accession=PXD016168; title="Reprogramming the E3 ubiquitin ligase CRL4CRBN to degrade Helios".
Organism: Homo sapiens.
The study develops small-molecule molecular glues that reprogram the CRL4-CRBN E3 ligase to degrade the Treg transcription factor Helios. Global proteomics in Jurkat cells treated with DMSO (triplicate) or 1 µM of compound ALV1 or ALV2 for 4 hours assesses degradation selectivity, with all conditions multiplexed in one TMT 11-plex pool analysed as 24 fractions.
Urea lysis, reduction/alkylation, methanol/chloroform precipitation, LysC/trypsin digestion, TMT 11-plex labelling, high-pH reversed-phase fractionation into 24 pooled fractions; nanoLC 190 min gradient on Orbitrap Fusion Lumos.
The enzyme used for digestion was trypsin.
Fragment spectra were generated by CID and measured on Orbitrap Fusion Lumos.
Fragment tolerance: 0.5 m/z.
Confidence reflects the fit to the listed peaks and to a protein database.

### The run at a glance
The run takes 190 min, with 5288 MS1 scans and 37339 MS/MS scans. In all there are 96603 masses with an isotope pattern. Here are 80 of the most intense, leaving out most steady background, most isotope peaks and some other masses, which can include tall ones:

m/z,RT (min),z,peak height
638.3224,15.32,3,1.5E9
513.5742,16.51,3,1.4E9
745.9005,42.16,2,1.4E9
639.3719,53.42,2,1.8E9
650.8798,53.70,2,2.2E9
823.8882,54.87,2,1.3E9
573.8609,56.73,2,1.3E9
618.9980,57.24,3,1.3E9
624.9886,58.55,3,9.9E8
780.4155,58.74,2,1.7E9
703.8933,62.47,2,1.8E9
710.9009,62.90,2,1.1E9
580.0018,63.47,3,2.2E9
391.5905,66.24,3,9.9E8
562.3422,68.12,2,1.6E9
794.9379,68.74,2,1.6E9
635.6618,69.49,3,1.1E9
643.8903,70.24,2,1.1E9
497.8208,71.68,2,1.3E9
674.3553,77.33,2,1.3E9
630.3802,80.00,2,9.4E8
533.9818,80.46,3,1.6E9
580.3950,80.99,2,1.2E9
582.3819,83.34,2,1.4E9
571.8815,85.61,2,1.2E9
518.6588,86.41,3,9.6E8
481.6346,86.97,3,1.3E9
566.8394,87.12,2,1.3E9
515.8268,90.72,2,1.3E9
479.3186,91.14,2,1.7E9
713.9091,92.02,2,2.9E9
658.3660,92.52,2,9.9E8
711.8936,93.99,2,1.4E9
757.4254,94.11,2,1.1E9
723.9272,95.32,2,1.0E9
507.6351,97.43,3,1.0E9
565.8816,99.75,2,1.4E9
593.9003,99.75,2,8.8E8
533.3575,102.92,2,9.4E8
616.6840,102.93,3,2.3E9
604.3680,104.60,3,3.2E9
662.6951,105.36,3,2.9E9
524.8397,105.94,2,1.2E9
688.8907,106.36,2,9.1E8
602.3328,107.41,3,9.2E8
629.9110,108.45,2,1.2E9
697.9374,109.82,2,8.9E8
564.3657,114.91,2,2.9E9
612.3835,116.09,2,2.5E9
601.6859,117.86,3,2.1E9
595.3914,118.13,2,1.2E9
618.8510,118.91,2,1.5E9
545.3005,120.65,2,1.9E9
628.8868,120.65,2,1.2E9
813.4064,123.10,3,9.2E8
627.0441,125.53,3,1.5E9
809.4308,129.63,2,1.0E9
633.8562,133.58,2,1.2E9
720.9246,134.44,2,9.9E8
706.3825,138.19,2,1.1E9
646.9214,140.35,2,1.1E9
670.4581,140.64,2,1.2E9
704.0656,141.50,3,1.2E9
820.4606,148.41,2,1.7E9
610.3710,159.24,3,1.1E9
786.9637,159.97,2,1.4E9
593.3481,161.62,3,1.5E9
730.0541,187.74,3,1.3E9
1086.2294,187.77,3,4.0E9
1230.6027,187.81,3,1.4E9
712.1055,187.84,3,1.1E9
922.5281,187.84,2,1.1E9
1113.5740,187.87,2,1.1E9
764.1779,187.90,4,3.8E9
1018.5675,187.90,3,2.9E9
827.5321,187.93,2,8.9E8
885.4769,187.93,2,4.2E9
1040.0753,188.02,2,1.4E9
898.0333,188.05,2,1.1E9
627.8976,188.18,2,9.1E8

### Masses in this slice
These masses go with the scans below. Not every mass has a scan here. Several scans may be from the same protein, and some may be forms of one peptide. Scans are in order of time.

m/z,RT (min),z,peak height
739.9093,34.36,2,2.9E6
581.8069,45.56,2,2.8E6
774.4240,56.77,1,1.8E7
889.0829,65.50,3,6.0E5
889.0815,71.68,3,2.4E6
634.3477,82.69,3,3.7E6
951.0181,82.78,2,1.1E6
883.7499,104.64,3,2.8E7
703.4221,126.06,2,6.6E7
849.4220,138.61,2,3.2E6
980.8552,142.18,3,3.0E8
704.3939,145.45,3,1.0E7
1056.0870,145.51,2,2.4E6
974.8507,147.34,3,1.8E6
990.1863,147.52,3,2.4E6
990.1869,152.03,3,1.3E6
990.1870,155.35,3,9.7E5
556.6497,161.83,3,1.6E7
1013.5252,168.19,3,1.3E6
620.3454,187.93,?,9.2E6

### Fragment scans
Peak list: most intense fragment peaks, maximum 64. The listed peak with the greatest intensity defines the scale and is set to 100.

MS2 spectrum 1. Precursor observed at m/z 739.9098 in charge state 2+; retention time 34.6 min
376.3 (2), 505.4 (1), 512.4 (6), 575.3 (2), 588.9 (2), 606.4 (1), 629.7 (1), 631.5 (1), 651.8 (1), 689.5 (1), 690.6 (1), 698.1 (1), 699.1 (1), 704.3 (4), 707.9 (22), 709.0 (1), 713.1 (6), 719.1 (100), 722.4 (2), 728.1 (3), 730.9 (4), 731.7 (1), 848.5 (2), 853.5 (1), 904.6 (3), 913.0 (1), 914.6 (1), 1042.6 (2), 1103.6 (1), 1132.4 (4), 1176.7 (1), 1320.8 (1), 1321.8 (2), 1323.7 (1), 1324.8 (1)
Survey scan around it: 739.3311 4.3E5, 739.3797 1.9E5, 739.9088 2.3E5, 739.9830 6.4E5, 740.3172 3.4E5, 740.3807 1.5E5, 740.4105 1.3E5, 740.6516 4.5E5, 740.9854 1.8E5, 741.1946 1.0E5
Match: (tmt)-MDVSLC(cam)PAK(tmt), probability 30%; alternatively (tmt)-TEN(deam)SGEALAK(tmt), probability 10%
More than one peptide fits the precursor and some of the fragments.
Fragment ions (top candidate): y1 (376.3) | y4 (704.3) | y6 (904.6) | b3 (575.3) | prec-H2O^2+ (730.9)

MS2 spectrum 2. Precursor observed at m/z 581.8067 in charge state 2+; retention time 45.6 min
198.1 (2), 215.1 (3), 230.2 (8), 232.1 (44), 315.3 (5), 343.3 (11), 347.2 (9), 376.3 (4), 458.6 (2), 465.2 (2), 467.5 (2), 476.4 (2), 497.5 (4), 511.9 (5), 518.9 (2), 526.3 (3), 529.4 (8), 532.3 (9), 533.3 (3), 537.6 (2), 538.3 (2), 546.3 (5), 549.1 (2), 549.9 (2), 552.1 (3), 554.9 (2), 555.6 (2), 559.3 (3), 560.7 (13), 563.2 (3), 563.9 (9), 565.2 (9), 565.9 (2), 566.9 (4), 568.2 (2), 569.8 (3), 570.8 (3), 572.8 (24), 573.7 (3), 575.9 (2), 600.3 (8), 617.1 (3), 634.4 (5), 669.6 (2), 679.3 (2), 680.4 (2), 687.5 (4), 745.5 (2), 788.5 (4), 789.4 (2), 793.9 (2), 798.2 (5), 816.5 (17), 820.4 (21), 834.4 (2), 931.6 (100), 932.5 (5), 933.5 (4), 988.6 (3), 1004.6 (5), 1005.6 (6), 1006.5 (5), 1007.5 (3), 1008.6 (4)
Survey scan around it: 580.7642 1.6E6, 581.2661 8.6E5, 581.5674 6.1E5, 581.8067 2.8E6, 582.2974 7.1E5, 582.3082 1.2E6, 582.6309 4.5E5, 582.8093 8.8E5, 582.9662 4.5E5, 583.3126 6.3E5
Match: (tmt)-IWASEDGR, probability 70%; alternatively (tmt)-IWATDDGR, probability 25%
More than one peptide fits the precursor and some of the fragments.
Fragment ions (top candidate): y2 (232.1) | y3 (347.2) | y5 (563.2) | y6 (634.4) | y7 (820.4) | b1 (343.3) | b2 (529.4) | b3 (600.3) | b4 (687.5) | b5 (816.5) | b6 (931.6) | b7 (988.6) | y2-NH3 (215.1) | y5-NH3 (546.3) | a1 (315.3) | a5 (788.5) | prec-H2O^2+ (572.8) | b6 isotope (932.5)

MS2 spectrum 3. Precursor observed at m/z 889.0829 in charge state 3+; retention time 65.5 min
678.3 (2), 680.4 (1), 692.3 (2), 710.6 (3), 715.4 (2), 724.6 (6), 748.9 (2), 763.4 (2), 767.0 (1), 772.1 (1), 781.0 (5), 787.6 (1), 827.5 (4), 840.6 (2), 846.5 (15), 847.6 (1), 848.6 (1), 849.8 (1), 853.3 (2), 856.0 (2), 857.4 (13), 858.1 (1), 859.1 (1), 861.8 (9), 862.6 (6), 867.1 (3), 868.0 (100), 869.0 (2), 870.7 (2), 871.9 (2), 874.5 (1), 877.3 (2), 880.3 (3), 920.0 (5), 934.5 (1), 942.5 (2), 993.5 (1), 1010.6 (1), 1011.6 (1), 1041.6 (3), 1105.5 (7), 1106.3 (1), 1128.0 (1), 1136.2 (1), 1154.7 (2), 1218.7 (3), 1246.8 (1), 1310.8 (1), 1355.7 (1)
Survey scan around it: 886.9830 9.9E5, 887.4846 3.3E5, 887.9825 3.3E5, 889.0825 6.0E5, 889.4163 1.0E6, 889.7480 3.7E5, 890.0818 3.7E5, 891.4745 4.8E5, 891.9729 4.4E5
Match: (tmt)-TATVGGAM(ox)MGSTHIYDM(ox)STVMSR, probability 45%; alternatively (tmt)-TATVGGAMM(ox)GSTHIYDM(ox)STVMSR, probability 35%; alternatively (tmt)-TATVGGAM(ox)MGSTHIYDMSTVM(ox)SR, probability 5%
These differ only in where the modification sits.
Fragment ions (top candidate): y7 (827.5) | y9 (1105.5) | y10 (1218.7) | y11^2+ (678.3) | b13^2+ (724.6) | b14^2+ (781.0) | b15^2+ (862.6) | b16^2+ (920.0) | y15-H2O^2+ (857.4) | b13-H2O^2+ (715.4) | y9 isotope (1106.3)

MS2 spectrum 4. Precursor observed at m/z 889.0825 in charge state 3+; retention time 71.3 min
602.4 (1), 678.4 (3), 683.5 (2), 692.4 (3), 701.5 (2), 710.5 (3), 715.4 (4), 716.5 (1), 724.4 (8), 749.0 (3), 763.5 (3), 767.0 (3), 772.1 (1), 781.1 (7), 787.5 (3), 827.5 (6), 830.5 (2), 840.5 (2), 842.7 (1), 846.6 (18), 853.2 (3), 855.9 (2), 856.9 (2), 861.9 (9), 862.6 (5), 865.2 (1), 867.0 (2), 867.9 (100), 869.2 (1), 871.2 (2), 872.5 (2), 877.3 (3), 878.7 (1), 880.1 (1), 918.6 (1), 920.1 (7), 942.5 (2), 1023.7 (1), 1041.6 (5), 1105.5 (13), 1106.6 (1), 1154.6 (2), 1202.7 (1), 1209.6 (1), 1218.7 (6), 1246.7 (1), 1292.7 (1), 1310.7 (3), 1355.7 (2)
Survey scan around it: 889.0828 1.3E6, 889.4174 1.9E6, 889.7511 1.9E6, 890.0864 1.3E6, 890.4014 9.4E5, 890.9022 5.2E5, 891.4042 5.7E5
Match: (tmt)-TATVGGAMM(ox)GSTHIYDMSTVM(ox)SR, probability 45%; alternatively (tmt)-TATVGGAMM(ox)GSTHIYDM(ox)STVMSR, probability 30%; alternatively (tmt)-TATVGGAM(ox)MGSTHIYDMSTVM(ox)SR, probability 15%; alternatively (tmt)-TATVGGAM(ox)MGSTHIYDM(ox)STVMSR, probability 10%
These differ only in where the modification sits.
Fragment ions (top candidate): y7 (827.5) | y8 (942.5) | y9 (1105.5) | y10 (1218.7) | y11 (1355.7) | b7 (787.5) | b11 (1209.6) | b12 (1310.7) | b13^2+ (724.4) | b14^2+ (781.1) | b15^2+ (862.6) | b16^2+ (920.1) | y13-H2O^2+ (763.5) | b13-H2O^2+ (715.4) | y9 isotope (1106.6)

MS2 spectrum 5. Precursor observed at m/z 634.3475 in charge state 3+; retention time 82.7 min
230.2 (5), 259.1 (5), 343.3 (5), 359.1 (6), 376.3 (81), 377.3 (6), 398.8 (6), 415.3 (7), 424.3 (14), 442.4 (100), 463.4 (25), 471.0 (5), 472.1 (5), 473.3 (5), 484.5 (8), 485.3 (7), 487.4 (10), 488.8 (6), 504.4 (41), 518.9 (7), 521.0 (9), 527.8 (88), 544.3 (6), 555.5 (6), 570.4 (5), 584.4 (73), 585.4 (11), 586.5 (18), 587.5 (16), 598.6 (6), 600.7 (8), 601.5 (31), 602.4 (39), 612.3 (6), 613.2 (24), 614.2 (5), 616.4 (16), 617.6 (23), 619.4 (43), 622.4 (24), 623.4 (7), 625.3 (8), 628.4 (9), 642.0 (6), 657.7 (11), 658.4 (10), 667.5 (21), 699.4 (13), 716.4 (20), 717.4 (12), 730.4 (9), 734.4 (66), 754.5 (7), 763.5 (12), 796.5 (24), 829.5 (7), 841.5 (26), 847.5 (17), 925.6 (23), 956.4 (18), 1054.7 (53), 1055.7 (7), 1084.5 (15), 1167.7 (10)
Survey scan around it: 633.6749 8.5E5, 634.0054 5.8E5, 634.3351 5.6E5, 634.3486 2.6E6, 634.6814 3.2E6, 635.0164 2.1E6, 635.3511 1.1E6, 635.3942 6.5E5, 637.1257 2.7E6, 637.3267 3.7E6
Match: (tmt)-LVPQEEELDDQK(tmt), probability 99%
Fragment ions: y1 (376.3) | y2 (504.4) | y3 (619.4) | y4 (734.4) | y5 (847.5) | y6^2+ (488.8) | y10^2+ (730.4) | b1 (343.3) | b2 (442.4) | b4 (667.5) | b5 (796.5) | b6 (925.6) | b6^2+ (463.4) | b7 (1054.7) | b7^2+ (527.8) | b8 (1167.7) | b8^2+ (584.4) | b9^2+ (642.0) | b10^2+ (699.4) | b11^2+ (763.5) | y2-NH3 (487.4) | y3-NH3 (602.4) | y4-H2O (716.4) | y5-H2O (829.5) | y7-H2O^2+ (544.3) | b7-H2O^2+ (518.9) | b11-H2O^2+ (754.5) | b2-H2O or y5^2+ (424.3) | prec-H2O^3+ (628.4) | y1 isotope (377.3) | b7 isotope (1055.7)

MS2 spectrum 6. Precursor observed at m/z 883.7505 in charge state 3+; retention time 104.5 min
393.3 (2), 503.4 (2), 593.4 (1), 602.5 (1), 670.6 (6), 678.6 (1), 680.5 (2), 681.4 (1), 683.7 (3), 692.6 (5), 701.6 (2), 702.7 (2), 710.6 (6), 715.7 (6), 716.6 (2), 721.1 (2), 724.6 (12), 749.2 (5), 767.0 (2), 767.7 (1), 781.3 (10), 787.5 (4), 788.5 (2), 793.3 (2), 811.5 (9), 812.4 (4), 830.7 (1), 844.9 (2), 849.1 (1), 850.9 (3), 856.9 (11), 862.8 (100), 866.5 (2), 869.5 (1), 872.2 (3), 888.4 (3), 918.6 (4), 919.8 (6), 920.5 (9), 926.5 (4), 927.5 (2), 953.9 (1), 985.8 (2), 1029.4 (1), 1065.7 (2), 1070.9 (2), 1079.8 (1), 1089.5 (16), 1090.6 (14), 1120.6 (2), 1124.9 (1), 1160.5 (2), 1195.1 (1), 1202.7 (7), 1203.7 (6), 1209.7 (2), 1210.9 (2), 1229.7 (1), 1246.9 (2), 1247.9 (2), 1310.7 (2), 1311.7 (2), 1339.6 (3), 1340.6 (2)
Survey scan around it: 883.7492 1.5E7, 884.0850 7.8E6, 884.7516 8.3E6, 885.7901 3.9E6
Match: (tmt)-TATVGGAMM(ox)GSTHIYDMSTVMSR, probability 90%; alternatively (tmt)-TATVGGAM(ox)MGSTHIYDMSTVMSR, probability 5%
These differ only in where the modification sits.
Fragment ions (top candidate): y3 (393.3) | y6 (680.5) | y7 (811.5) | y8 (926.5) | y9 (1089.5) | y10 (1202.7) | y11 (1339.6) | y11^2+ (670.6) | b7 (787.5) | b8 (918.6) | b12 (1310.7) | b13^2+ (724.6) | b14^2+ (781.3) | b15^2+ (862.8) | b7 isotope (788.5) | y7 isotope (812.4) | y8 isotope (927.5) | y9 isotope (1090.6) | y11 isotope (1340.6)

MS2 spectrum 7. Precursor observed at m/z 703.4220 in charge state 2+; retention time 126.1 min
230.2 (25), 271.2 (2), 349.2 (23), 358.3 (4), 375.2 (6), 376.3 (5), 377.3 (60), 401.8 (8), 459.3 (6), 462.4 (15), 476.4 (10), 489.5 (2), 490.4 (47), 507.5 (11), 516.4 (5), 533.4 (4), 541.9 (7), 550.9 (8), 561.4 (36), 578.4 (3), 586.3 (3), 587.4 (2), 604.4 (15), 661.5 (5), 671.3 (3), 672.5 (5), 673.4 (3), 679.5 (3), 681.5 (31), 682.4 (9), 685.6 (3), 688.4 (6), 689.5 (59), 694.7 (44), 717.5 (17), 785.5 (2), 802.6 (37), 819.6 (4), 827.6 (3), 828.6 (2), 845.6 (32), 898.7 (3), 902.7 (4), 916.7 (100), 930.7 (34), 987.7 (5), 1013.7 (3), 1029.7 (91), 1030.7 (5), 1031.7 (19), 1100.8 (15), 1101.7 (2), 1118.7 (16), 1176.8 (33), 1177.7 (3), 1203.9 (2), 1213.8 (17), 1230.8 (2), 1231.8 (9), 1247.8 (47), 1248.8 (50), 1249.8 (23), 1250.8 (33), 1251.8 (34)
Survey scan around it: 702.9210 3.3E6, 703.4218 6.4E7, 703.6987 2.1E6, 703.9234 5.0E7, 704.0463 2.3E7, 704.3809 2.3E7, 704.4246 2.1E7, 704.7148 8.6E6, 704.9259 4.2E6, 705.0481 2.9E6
Match: (tmt)-FIAQLQTSIR, probability 99%
Fragment ions: y3 (375.2) | y4 (476.4) | y5 (604.4) | y6 (717.5) | y7 (845.6) | y8 (916.7) | y9 (1029.7) | b1 (377.3) | b2 (490.4) | b3 (561.4) | b4 (689.5) | b5 (802.6) | b6 (930.7) | b7 (1031.7) | b8 (1118.7) | b9 (1231.8) | y2-NH3 (271.2) | y3-NH3 (358.3) | y5-H2O (586.3) | y7-H2O (827.6) | y8-H2O (898.7) | b4-NH3 (672.5) | b5-NH3 (785.5) | b7-H2O (1013.7) | b8-H2O (1100.8) | b9-H2O (1213.8) | a1 (349.2) | a2 (462.4) | a3 (533.4) | a4 (661.5) | a6 (902.7) | a9 (1203.9) | prec-H2O^2+ (694.7) | y9 isotope (1030.7)

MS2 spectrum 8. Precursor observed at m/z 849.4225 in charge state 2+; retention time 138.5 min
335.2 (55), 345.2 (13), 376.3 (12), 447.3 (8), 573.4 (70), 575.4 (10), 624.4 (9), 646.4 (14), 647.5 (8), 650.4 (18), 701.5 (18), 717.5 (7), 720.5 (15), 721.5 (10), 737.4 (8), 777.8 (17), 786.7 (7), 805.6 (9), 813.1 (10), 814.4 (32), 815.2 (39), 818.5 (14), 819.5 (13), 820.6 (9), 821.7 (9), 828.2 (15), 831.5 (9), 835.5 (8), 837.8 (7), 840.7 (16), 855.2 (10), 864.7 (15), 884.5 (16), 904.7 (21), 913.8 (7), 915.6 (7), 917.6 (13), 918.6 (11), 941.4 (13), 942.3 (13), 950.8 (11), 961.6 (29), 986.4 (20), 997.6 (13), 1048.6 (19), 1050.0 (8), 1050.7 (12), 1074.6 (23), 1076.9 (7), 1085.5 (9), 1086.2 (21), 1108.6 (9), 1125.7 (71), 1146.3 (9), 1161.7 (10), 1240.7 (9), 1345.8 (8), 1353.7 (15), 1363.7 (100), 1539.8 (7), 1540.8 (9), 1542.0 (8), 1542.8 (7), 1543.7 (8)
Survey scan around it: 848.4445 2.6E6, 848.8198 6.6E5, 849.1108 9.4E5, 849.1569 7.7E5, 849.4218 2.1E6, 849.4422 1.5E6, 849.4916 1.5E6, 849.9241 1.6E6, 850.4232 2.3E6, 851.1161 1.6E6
Match: (tmt)-DLDQLFLSSDC(cam)R, probability 99%
Fragment ions: y2 (335.2) | y5 (624.4) | y6 (737.4) | y7 (884.5) | y8 (997.6) | y9 (1125.7) | y10 (1240.7) | y11 (1353.7) | b1 (345.2) | b3 (573.4) | b4 (701.5) | b5 (814.4) | b6 (961.6) | b7 (1074.6) | b8 (1161.7) | b10 (1363.7) | y9-NH3 (1108.6) | b10-H2O (1345.8) | a5 (786.7) | prec-H2O^2+ (840.7)

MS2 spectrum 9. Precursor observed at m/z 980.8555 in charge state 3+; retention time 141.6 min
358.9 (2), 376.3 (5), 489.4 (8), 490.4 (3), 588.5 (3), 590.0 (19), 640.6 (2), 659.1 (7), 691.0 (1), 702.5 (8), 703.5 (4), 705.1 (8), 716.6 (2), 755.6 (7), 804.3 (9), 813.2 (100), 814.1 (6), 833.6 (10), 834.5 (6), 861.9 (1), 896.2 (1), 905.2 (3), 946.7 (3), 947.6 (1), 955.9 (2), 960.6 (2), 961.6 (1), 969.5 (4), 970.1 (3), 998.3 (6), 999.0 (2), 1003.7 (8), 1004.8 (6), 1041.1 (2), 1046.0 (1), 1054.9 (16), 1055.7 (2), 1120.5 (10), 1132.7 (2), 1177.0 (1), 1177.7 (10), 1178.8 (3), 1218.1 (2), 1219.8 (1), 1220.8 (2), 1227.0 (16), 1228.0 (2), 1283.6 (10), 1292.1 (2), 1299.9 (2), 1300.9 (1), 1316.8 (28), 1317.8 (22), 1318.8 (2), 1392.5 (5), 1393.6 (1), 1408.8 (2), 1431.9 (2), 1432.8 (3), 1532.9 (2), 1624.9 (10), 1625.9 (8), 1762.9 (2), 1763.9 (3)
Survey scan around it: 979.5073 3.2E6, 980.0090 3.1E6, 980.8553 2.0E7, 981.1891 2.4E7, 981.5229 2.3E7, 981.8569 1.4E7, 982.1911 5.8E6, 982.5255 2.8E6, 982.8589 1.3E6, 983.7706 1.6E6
Match: (tmt)-EK(tmt)PSYDTETDPSEGLMNVLK(tmt), probability 99%
Fragment ions: y1 (376.3) | y2 (489.4) | y3 (588.5) | y4 (702.5) | y5 (833.6) | y6 (946.7) | y7 (1003.7) | y8 (1132.7) | y10 (1316.8) | y10^2+ (659.1) | y11 (1431.9) | y12 (1532.9) | y14 (1762.9) | b6^2+ (590.0) | b7^2+ (640.6) | b8 (1408.8) | b8^2+ (705.1) | b9^2+ (755.6) | b10 (1624.9) | b10^2+ (813.2) | b12^2+ (905.2) | b13^2+ (969.5) | b14^2+ (998.3) | b15^2+ (1054.9) | b16^2+ (1120.5) | b18^2+ (1227.0) | b19^2+ (1283.6) | y10-NH3 (1299.9) | b13-H2O^2+ (960.6) | b10-H2O^2+ or b10-NH3^2+ (804.3) | y2 isotope (490.4) | y4 isotope (703.5) | y5 isotope (834.5) | y6 isotope (947.6) | y7 isotope (1004.8) | y10-NH3 isotope (1300.9) | y10 isotope (1317.8) | b10 isotope (1625.9) | y14 isotope (1763.9)

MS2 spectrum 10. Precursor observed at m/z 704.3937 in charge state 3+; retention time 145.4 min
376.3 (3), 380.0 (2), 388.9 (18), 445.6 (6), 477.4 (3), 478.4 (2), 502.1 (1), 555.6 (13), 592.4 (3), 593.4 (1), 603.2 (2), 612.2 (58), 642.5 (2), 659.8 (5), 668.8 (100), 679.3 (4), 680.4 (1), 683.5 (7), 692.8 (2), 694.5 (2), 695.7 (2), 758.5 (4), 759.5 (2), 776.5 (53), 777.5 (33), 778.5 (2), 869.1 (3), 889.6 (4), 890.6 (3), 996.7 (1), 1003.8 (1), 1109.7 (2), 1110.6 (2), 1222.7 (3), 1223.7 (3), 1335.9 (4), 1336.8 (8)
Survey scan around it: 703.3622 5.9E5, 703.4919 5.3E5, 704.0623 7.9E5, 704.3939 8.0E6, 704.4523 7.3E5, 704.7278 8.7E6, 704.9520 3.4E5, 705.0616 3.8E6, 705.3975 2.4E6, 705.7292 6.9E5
Match: (tmt)-TFN(deam)TSTGGLLLPSDTK(tmt), probability 95%
Fragment ions: y1 (376.3) | y2 (477.4) | y3 (592.4) | y5 (776.5) | y5^2+ (388.9) | y6 (889.6) | y6^2+ (445.6) | b4 (694.5) | b9 (1109.7) | b9^2+ (555.6) | b10 (1222.7) | b10^2+ (612.2) | b11 (1335.9) | b11^2+ (668.8) | y5-H2O (758.5) | y5 isotope (777.5) | y6 isotope (890.6)

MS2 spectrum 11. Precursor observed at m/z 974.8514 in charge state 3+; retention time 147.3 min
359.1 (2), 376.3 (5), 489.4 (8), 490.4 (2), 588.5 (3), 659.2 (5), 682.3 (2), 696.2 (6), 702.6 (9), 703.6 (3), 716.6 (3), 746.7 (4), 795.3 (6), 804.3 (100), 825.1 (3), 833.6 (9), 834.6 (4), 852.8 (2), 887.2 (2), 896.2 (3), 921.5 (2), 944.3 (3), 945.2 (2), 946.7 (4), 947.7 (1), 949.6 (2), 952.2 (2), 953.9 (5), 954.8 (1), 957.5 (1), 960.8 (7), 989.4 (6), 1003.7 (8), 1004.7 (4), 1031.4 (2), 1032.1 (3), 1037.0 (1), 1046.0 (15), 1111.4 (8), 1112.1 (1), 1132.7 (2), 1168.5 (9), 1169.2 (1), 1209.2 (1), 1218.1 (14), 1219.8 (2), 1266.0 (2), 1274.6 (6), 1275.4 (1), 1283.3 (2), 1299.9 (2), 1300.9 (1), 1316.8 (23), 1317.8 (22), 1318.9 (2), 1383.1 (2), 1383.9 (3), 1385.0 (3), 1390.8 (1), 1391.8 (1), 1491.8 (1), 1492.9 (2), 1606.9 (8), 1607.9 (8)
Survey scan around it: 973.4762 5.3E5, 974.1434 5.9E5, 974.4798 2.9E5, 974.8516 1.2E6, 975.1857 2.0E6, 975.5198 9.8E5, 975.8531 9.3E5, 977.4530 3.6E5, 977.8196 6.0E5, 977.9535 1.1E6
Match: (tmt)-EK(tmt)PSYD(-h2o)TETDPSEGLMNVLK(tmt), probability 35%; alternatively (tmt)-EK(tmt)PSYDT(-h2o)ETDPSEGLMNVLK(tmt), probability 15%; alternatively (tmt)-EK(tmt)PS(-h2o)YDTETDPSEGLMNVLK(tmt), probability 15%; alternatively (tmt)-EK(tmt)PSYDTET(-h2o)DPSEGLMNVLK(tmt), probability 5%
These differ only in where the modification sits.
Fragment ions (top candidate): y1 (376.3) | y2 (489.4) | y3 (588.5) | y4 (702.6) | y5 (833.6) | y6 (946.7) | y7 (1003.7) | y10 (1316.8) | y10^2+ (659.2) | b8 (1390.8) | b8^2+ (696.2) | b9 (1491.8) | b9^2+ (746.7) | b10 (1606.9) | b10^2+ (804.3) | b12^2+ (896.2) | b13^2+ (960.8) | b16^2+ (1111.4) | b17^2+ (1168.5) | y10-NH3 (1299.9) | y2 isotope (490.4) | y4 isotope (703.6) | y5 isotope (834.6) | y6 isotope (947.7) | y7 isotope (1004.7) | y10-NH3 isotope (1300.9) | y10 isotope (1317.8) | b8 isotope (1391.8) | b10 isotope (1607.9)

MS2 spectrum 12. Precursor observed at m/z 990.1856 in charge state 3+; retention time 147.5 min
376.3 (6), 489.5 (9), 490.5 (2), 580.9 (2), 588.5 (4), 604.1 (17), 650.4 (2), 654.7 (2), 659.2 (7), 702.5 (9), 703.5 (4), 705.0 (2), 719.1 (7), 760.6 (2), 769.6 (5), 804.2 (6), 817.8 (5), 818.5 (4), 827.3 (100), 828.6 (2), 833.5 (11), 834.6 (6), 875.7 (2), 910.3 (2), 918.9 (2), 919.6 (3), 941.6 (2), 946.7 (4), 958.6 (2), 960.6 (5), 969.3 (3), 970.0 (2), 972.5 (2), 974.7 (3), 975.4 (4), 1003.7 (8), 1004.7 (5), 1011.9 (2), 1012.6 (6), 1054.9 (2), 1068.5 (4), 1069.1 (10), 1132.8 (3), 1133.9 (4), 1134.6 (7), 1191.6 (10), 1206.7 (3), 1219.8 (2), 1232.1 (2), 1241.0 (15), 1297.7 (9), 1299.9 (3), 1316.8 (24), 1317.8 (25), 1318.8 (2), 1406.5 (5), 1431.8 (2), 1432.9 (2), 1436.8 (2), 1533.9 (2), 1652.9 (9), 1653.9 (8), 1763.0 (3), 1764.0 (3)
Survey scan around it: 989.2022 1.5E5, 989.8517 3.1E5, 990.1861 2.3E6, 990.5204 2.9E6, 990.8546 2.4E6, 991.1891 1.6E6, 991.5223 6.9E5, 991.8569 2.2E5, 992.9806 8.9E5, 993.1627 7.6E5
Relative to scan 9, the neutral mass is about 27.99 Da heavier. Shared peaks include scan 9's y4, y5, y6, y7, y8, y10, y11 and y14. Shifted by that mass, divided by the ion's charge: that scan's b6^2+ to 604.1, b8 to 1436.8, b8^2+ to 719.1, b9^2+ to 769.6, b10 to 1652.9.
Match: (tmt)-EK(tmt)PS(fo)YDTETDPSEGLMNVLK(tmt), probability 80%
Fragment ions: y1 (376.3) | y2 (489.5) | y3 (588.5) | y4 (702.5) | y5 (833.5) | y6 (946.7) | y7 (1003.7) | y8 (1132.8) | y9 (1219.8) | y10 (1316.8) | y11 (1431.8) | y14 (1763.0) | b6 (1206.7) | b6^2+ (604.1) | b8 (1436.8) | b8^2+ (719.1) | b9^2+ (769.6) | b10 (1652.9) | b10^2+ (827.3) | b11^2+ (875.7) | b15^2+ (1068.5) | b18^2+ (1241.0) | b13-H2O^2+ (974.7) | y2 isotope (490.5) | y4 isotope (703.5) | y5 isotope (834.6) | y7 isotope (1004.7) | y10 isotope (1317.8) | y11 isotope (1432.9) | b10 isotope (1653.9) | y14 isotope (1764.0)

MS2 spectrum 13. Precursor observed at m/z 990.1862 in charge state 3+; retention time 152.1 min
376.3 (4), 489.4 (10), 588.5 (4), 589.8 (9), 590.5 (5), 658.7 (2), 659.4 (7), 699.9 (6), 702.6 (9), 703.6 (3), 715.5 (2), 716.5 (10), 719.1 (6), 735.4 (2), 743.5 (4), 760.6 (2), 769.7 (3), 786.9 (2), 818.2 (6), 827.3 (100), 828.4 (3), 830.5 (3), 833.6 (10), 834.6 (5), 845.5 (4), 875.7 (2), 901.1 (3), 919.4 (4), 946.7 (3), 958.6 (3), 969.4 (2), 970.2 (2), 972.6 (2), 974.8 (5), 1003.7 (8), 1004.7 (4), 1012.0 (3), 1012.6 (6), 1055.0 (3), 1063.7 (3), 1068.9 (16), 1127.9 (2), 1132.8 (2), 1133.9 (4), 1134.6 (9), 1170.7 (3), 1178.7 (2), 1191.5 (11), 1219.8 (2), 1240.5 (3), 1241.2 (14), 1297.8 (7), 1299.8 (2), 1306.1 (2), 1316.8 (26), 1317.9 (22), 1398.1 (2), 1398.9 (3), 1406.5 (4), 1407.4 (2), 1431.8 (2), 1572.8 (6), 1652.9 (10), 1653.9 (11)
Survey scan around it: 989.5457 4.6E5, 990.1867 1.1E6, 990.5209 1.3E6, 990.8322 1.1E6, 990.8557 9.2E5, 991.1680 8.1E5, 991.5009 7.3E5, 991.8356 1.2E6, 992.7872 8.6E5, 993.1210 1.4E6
Match: (tmt)-EK(tmt)PSYDT(fo)ETDPSEGLMNVLK(tmt), probability 45%; alternatively (tmt)-EK(tmt)PSYDTET(fo)DPSEGLMNVLK(tmt), probability 40%
These differ only in where the modification sits.
Fragment ions (top candidate): y1 (376.3) | y2 (489.4) | y3 (588.5) | y4 (702.6) | y5 (833.6) | y6 (946.7) | y7 (1003.7) | y8 (1132.8) | y9 (1219.8) | y10 (1316.8) | y11 (1431.8) | b5 (1063.7) | b6 (1178.7) | b6^2+ (589.8) | b8^2+ (719.1) | b10 (1652.9) | b10^2+ (827.3) | b11^2+ (875.7) | b14^2+ (1012.0) | b15^2+ (1068.9) | b17^2+ (1191.5) | y10-NH3 (1299.8) | b2 or y11^2+ (716.5) | y4 isotope (703.6) | y5 isotope (834.6) | y7 isotope (1004.7) | y10 isotope (1317.9) | b10 isotope (1653.9)

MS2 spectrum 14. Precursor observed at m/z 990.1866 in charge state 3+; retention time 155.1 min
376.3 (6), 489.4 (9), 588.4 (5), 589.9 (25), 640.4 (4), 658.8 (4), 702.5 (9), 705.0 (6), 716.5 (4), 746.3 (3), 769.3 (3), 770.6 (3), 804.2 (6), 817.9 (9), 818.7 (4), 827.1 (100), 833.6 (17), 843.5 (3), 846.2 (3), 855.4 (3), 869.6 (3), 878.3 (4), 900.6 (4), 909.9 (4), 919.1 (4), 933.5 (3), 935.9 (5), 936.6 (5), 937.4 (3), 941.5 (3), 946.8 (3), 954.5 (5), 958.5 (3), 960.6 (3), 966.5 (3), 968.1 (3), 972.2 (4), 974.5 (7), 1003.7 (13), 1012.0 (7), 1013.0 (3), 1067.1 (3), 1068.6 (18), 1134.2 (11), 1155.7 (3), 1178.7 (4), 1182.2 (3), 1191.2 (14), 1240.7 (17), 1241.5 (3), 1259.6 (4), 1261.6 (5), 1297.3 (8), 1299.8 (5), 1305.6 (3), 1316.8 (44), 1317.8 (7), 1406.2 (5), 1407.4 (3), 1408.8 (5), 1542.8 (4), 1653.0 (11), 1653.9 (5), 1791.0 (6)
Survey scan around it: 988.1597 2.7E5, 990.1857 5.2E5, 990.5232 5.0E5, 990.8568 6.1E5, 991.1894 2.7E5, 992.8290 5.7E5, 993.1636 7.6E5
Compared with scan 9, this peptide measures about 27.99 Da heavier. The peaks in common include that scan's y1, y2, y3, y4, y5, y6, y7 and y10. Shifted by that mass, divided by the ion's charge: scan 9's b10 to 1653.0, b10^2+ to 827.1, b12^2+ to 919.1, b14^2+ to 1012.0, b15^2+ to 1068.6.
Match: (tmt)-EK(tmt)PSYDTET(fo)DPSEGLMNVLK(tmt), probability 90%
Fragment ions: y1 (376.3) | y2 (489.4) | y3 (588.4) | y4 (702.5) | y5 (833.6) | y6 (946.8) | y7 (1003.7) | y10 (1316.8) | y14 (1791.0) | b4 (900.6) | b6 (1178.7) | b6^2+ (589.9) | b7^2+ (640.4) | b8 (1408.8) | b8^2+ (705.0) | b10 (1653.0) | b10^2+ (827.1) | b12^2+ (919.1) | b14^2+ (1012.0) | b15^2+ (1068.6) | b16^2+ (1134.2) | b17^2+ (1191.2) | b18^2+ (1240.7) | y10-NH3 (1299.8) | y12-H2O (1542.8) | b10-H2O^2+ (817.9) | b13-H2O^2+ (974.5) | b17-H2O^2+ (1182.2) | y10 isotope (1317.8) | b10 isotope (1653.9)

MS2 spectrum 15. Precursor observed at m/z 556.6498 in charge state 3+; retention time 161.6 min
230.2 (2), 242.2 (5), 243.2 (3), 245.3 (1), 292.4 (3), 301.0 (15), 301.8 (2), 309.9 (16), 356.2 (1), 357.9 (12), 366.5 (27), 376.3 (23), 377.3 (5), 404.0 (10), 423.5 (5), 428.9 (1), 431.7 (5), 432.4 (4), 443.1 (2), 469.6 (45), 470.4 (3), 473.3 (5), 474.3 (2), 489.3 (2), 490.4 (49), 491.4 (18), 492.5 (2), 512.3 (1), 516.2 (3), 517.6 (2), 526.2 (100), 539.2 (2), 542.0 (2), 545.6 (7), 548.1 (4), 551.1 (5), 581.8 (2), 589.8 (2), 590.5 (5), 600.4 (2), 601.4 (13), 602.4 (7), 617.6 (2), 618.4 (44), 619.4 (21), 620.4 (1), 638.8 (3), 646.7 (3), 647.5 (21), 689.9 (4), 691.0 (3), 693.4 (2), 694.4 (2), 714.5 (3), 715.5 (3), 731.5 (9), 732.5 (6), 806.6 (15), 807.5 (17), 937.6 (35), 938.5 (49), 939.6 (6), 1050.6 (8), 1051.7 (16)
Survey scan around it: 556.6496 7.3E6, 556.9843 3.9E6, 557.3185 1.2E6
Match: (tmt)-WYNLMIQNK(tmt), probability 99%
Fragment ions: y1 (376.3) | y2 (490.4) | y3 (618.4) | y3^2+ (309.9) | y4 (731.5) | y4^2+ (366.5) | y7^2+ (545.6) | b3 (693.4) | b4 (806.6) | b4^2+ (404.0) | b5 (937.6) | b5^2+ (469.6) | b6 (1050.6) | b6^2+ (526.2) | y2-NH3 (473.3) | y3-NH3 (601.4) | y4-NH3 (714.5) | y1 isotope (377.3) | y2 isotope (491.4) | y3 isotope (619.4)

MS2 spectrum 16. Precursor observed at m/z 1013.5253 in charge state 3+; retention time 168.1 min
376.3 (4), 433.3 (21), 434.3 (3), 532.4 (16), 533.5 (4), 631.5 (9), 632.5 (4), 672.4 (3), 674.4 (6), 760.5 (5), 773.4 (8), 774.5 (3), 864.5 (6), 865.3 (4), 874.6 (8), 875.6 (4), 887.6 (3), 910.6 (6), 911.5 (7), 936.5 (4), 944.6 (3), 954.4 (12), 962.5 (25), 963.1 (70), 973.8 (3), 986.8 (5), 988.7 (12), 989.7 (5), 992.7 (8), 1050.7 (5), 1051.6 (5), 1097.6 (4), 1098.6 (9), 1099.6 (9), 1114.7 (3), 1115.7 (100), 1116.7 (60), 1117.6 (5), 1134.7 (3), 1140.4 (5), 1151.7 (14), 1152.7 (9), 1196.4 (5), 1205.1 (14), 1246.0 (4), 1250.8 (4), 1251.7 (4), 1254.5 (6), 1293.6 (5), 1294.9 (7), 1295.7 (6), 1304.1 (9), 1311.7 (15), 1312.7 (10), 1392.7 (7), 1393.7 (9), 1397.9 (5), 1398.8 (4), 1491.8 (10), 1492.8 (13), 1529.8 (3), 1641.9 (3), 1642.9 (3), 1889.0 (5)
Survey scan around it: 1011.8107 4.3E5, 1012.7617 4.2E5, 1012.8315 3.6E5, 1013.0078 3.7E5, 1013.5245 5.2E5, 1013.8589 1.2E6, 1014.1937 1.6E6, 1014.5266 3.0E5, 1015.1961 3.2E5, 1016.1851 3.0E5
Match: (tmt)-EALENTEVPVGC(cam)LM(ox)VYNNEVVGK(tmt), probability 99%
Fragment ions: y1 (376.3) | y2 (433.3) | y3 (532.4) | y4 (631.5) | y5 (760.5) | y6 (874.6) | y7 (988.7) | y8 (1151.7) | y9 (1250.8) | y10 (1397.9) | y13^2+ (864.5) | y15^2+ (962.5) | b4 (672.4) | b6 (887.6) | b8 (1115.7) | b10 (1311.7) | b13 (1641.9) | b15^2+ (944.6) | b19^2+ (1205.1) | b21^2+ (1304.1) | y8-NH3 (1134.7) | y11-H2O (1492.8) | b8-H2O (1097.6) | b8-NH3 (1098.6) | y2 isotope (434.3) | y3 isotope (533.5) | y4 isotope (632.5) | y6 isotope (875.6) | y7 isotope (989.7) | b8 isotope (1116.7) | y8 isotope (1152.7) | y9 isotope (1251.7) | b10 isotope (1312.7) | y10 isotope (1398.8) | b13 isotope (1642.9)

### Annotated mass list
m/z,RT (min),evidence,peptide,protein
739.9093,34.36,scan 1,(tmt)-MDVSLC(cam)PAK(tmt) (only a guess),-
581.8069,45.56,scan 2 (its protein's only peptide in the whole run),(tmt)-IWASEDGR (uncertain),"WDR13, if the peptide is right (rests on one peptide)"
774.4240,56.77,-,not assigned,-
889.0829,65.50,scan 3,(tmt)-TATVGGAM(ox)MGSTHIYDM(ox)STVMSR (site uncertain),SF3B2
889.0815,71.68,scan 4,(tmt)-TATVGGAMM(ox)GSTHIYDMSTVM(ox)SR (site uncertain),SF3B2
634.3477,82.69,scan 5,(tmt)-LVPQEEELDDQK(tmt),XRCC6
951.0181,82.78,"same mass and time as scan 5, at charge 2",(tmt)-LVPQEEELDDQK(tmt),XRCC6
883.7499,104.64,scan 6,(tmt)-TATVGGAMM(ox)GSTHIYDMSTVMSR (site uncertain),SF3B2
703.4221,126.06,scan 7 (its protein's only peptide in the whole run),(tmt)-FIAQLQTSIR,PMF1 (rests on one peptide)
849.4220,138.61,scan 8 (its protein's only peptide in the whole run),(tmt)-DLDQLFLSSDC(cam)R,ATF6B (rests on one peptide)
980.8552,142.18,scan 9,(tmt)-EK(tmt)PSYDTETDPSEGLMNVLK(tmt),CACYBP
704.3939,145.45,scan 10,(tmt)-TFN(deam)TSTGGLLLPSDTK(tmt),XRCC6
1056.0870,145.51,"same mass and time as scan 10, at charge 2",(tmt)-TFN(deam)TSTGGLLLPSDTK(tmt),XRCC6
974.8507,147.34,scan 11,(tmt)-EK(tmt)PSYD(-h2o)TETDPSEGLMNVLK(tmt) (only a guess),"CACYBP, if the peptide is right"
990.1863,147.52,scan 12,(tmt)-EK(tmt)PS(fo)YDTETDPSEGLMNVLK(tmt) (uncertain),"CACYBP, if the peptide is right"
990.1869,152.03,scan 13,(tmt)-EK(tmt)PSYDT(fo)ETDPSEGLMNVLK(tmt) (site uncertain),CACYBP
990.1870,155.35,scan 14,(tmt)-EK(tmt)PSYDTET(fo)DPSEGLMNVLK(tmt),CACYBP
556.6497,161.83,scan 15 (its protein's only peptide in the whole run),(tmt)-WYNLMIQNK(tmt),ALDH5A1 (rests on one peptide)
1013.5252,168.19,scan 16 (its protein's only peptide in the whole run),(tmt)-EALENTEVPVGC(cam)LM(ox)VYNNEVVGK(tmt),ADAT2 (rests on one peptide)
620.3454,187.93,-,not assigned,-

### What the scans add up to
- Scans 5 and 10: 2 peptides of X-ray repair cross-complementing protein 6 (XRCC6, P12956). These scans cover residues 302-317 and 413-424 of its 609 residues.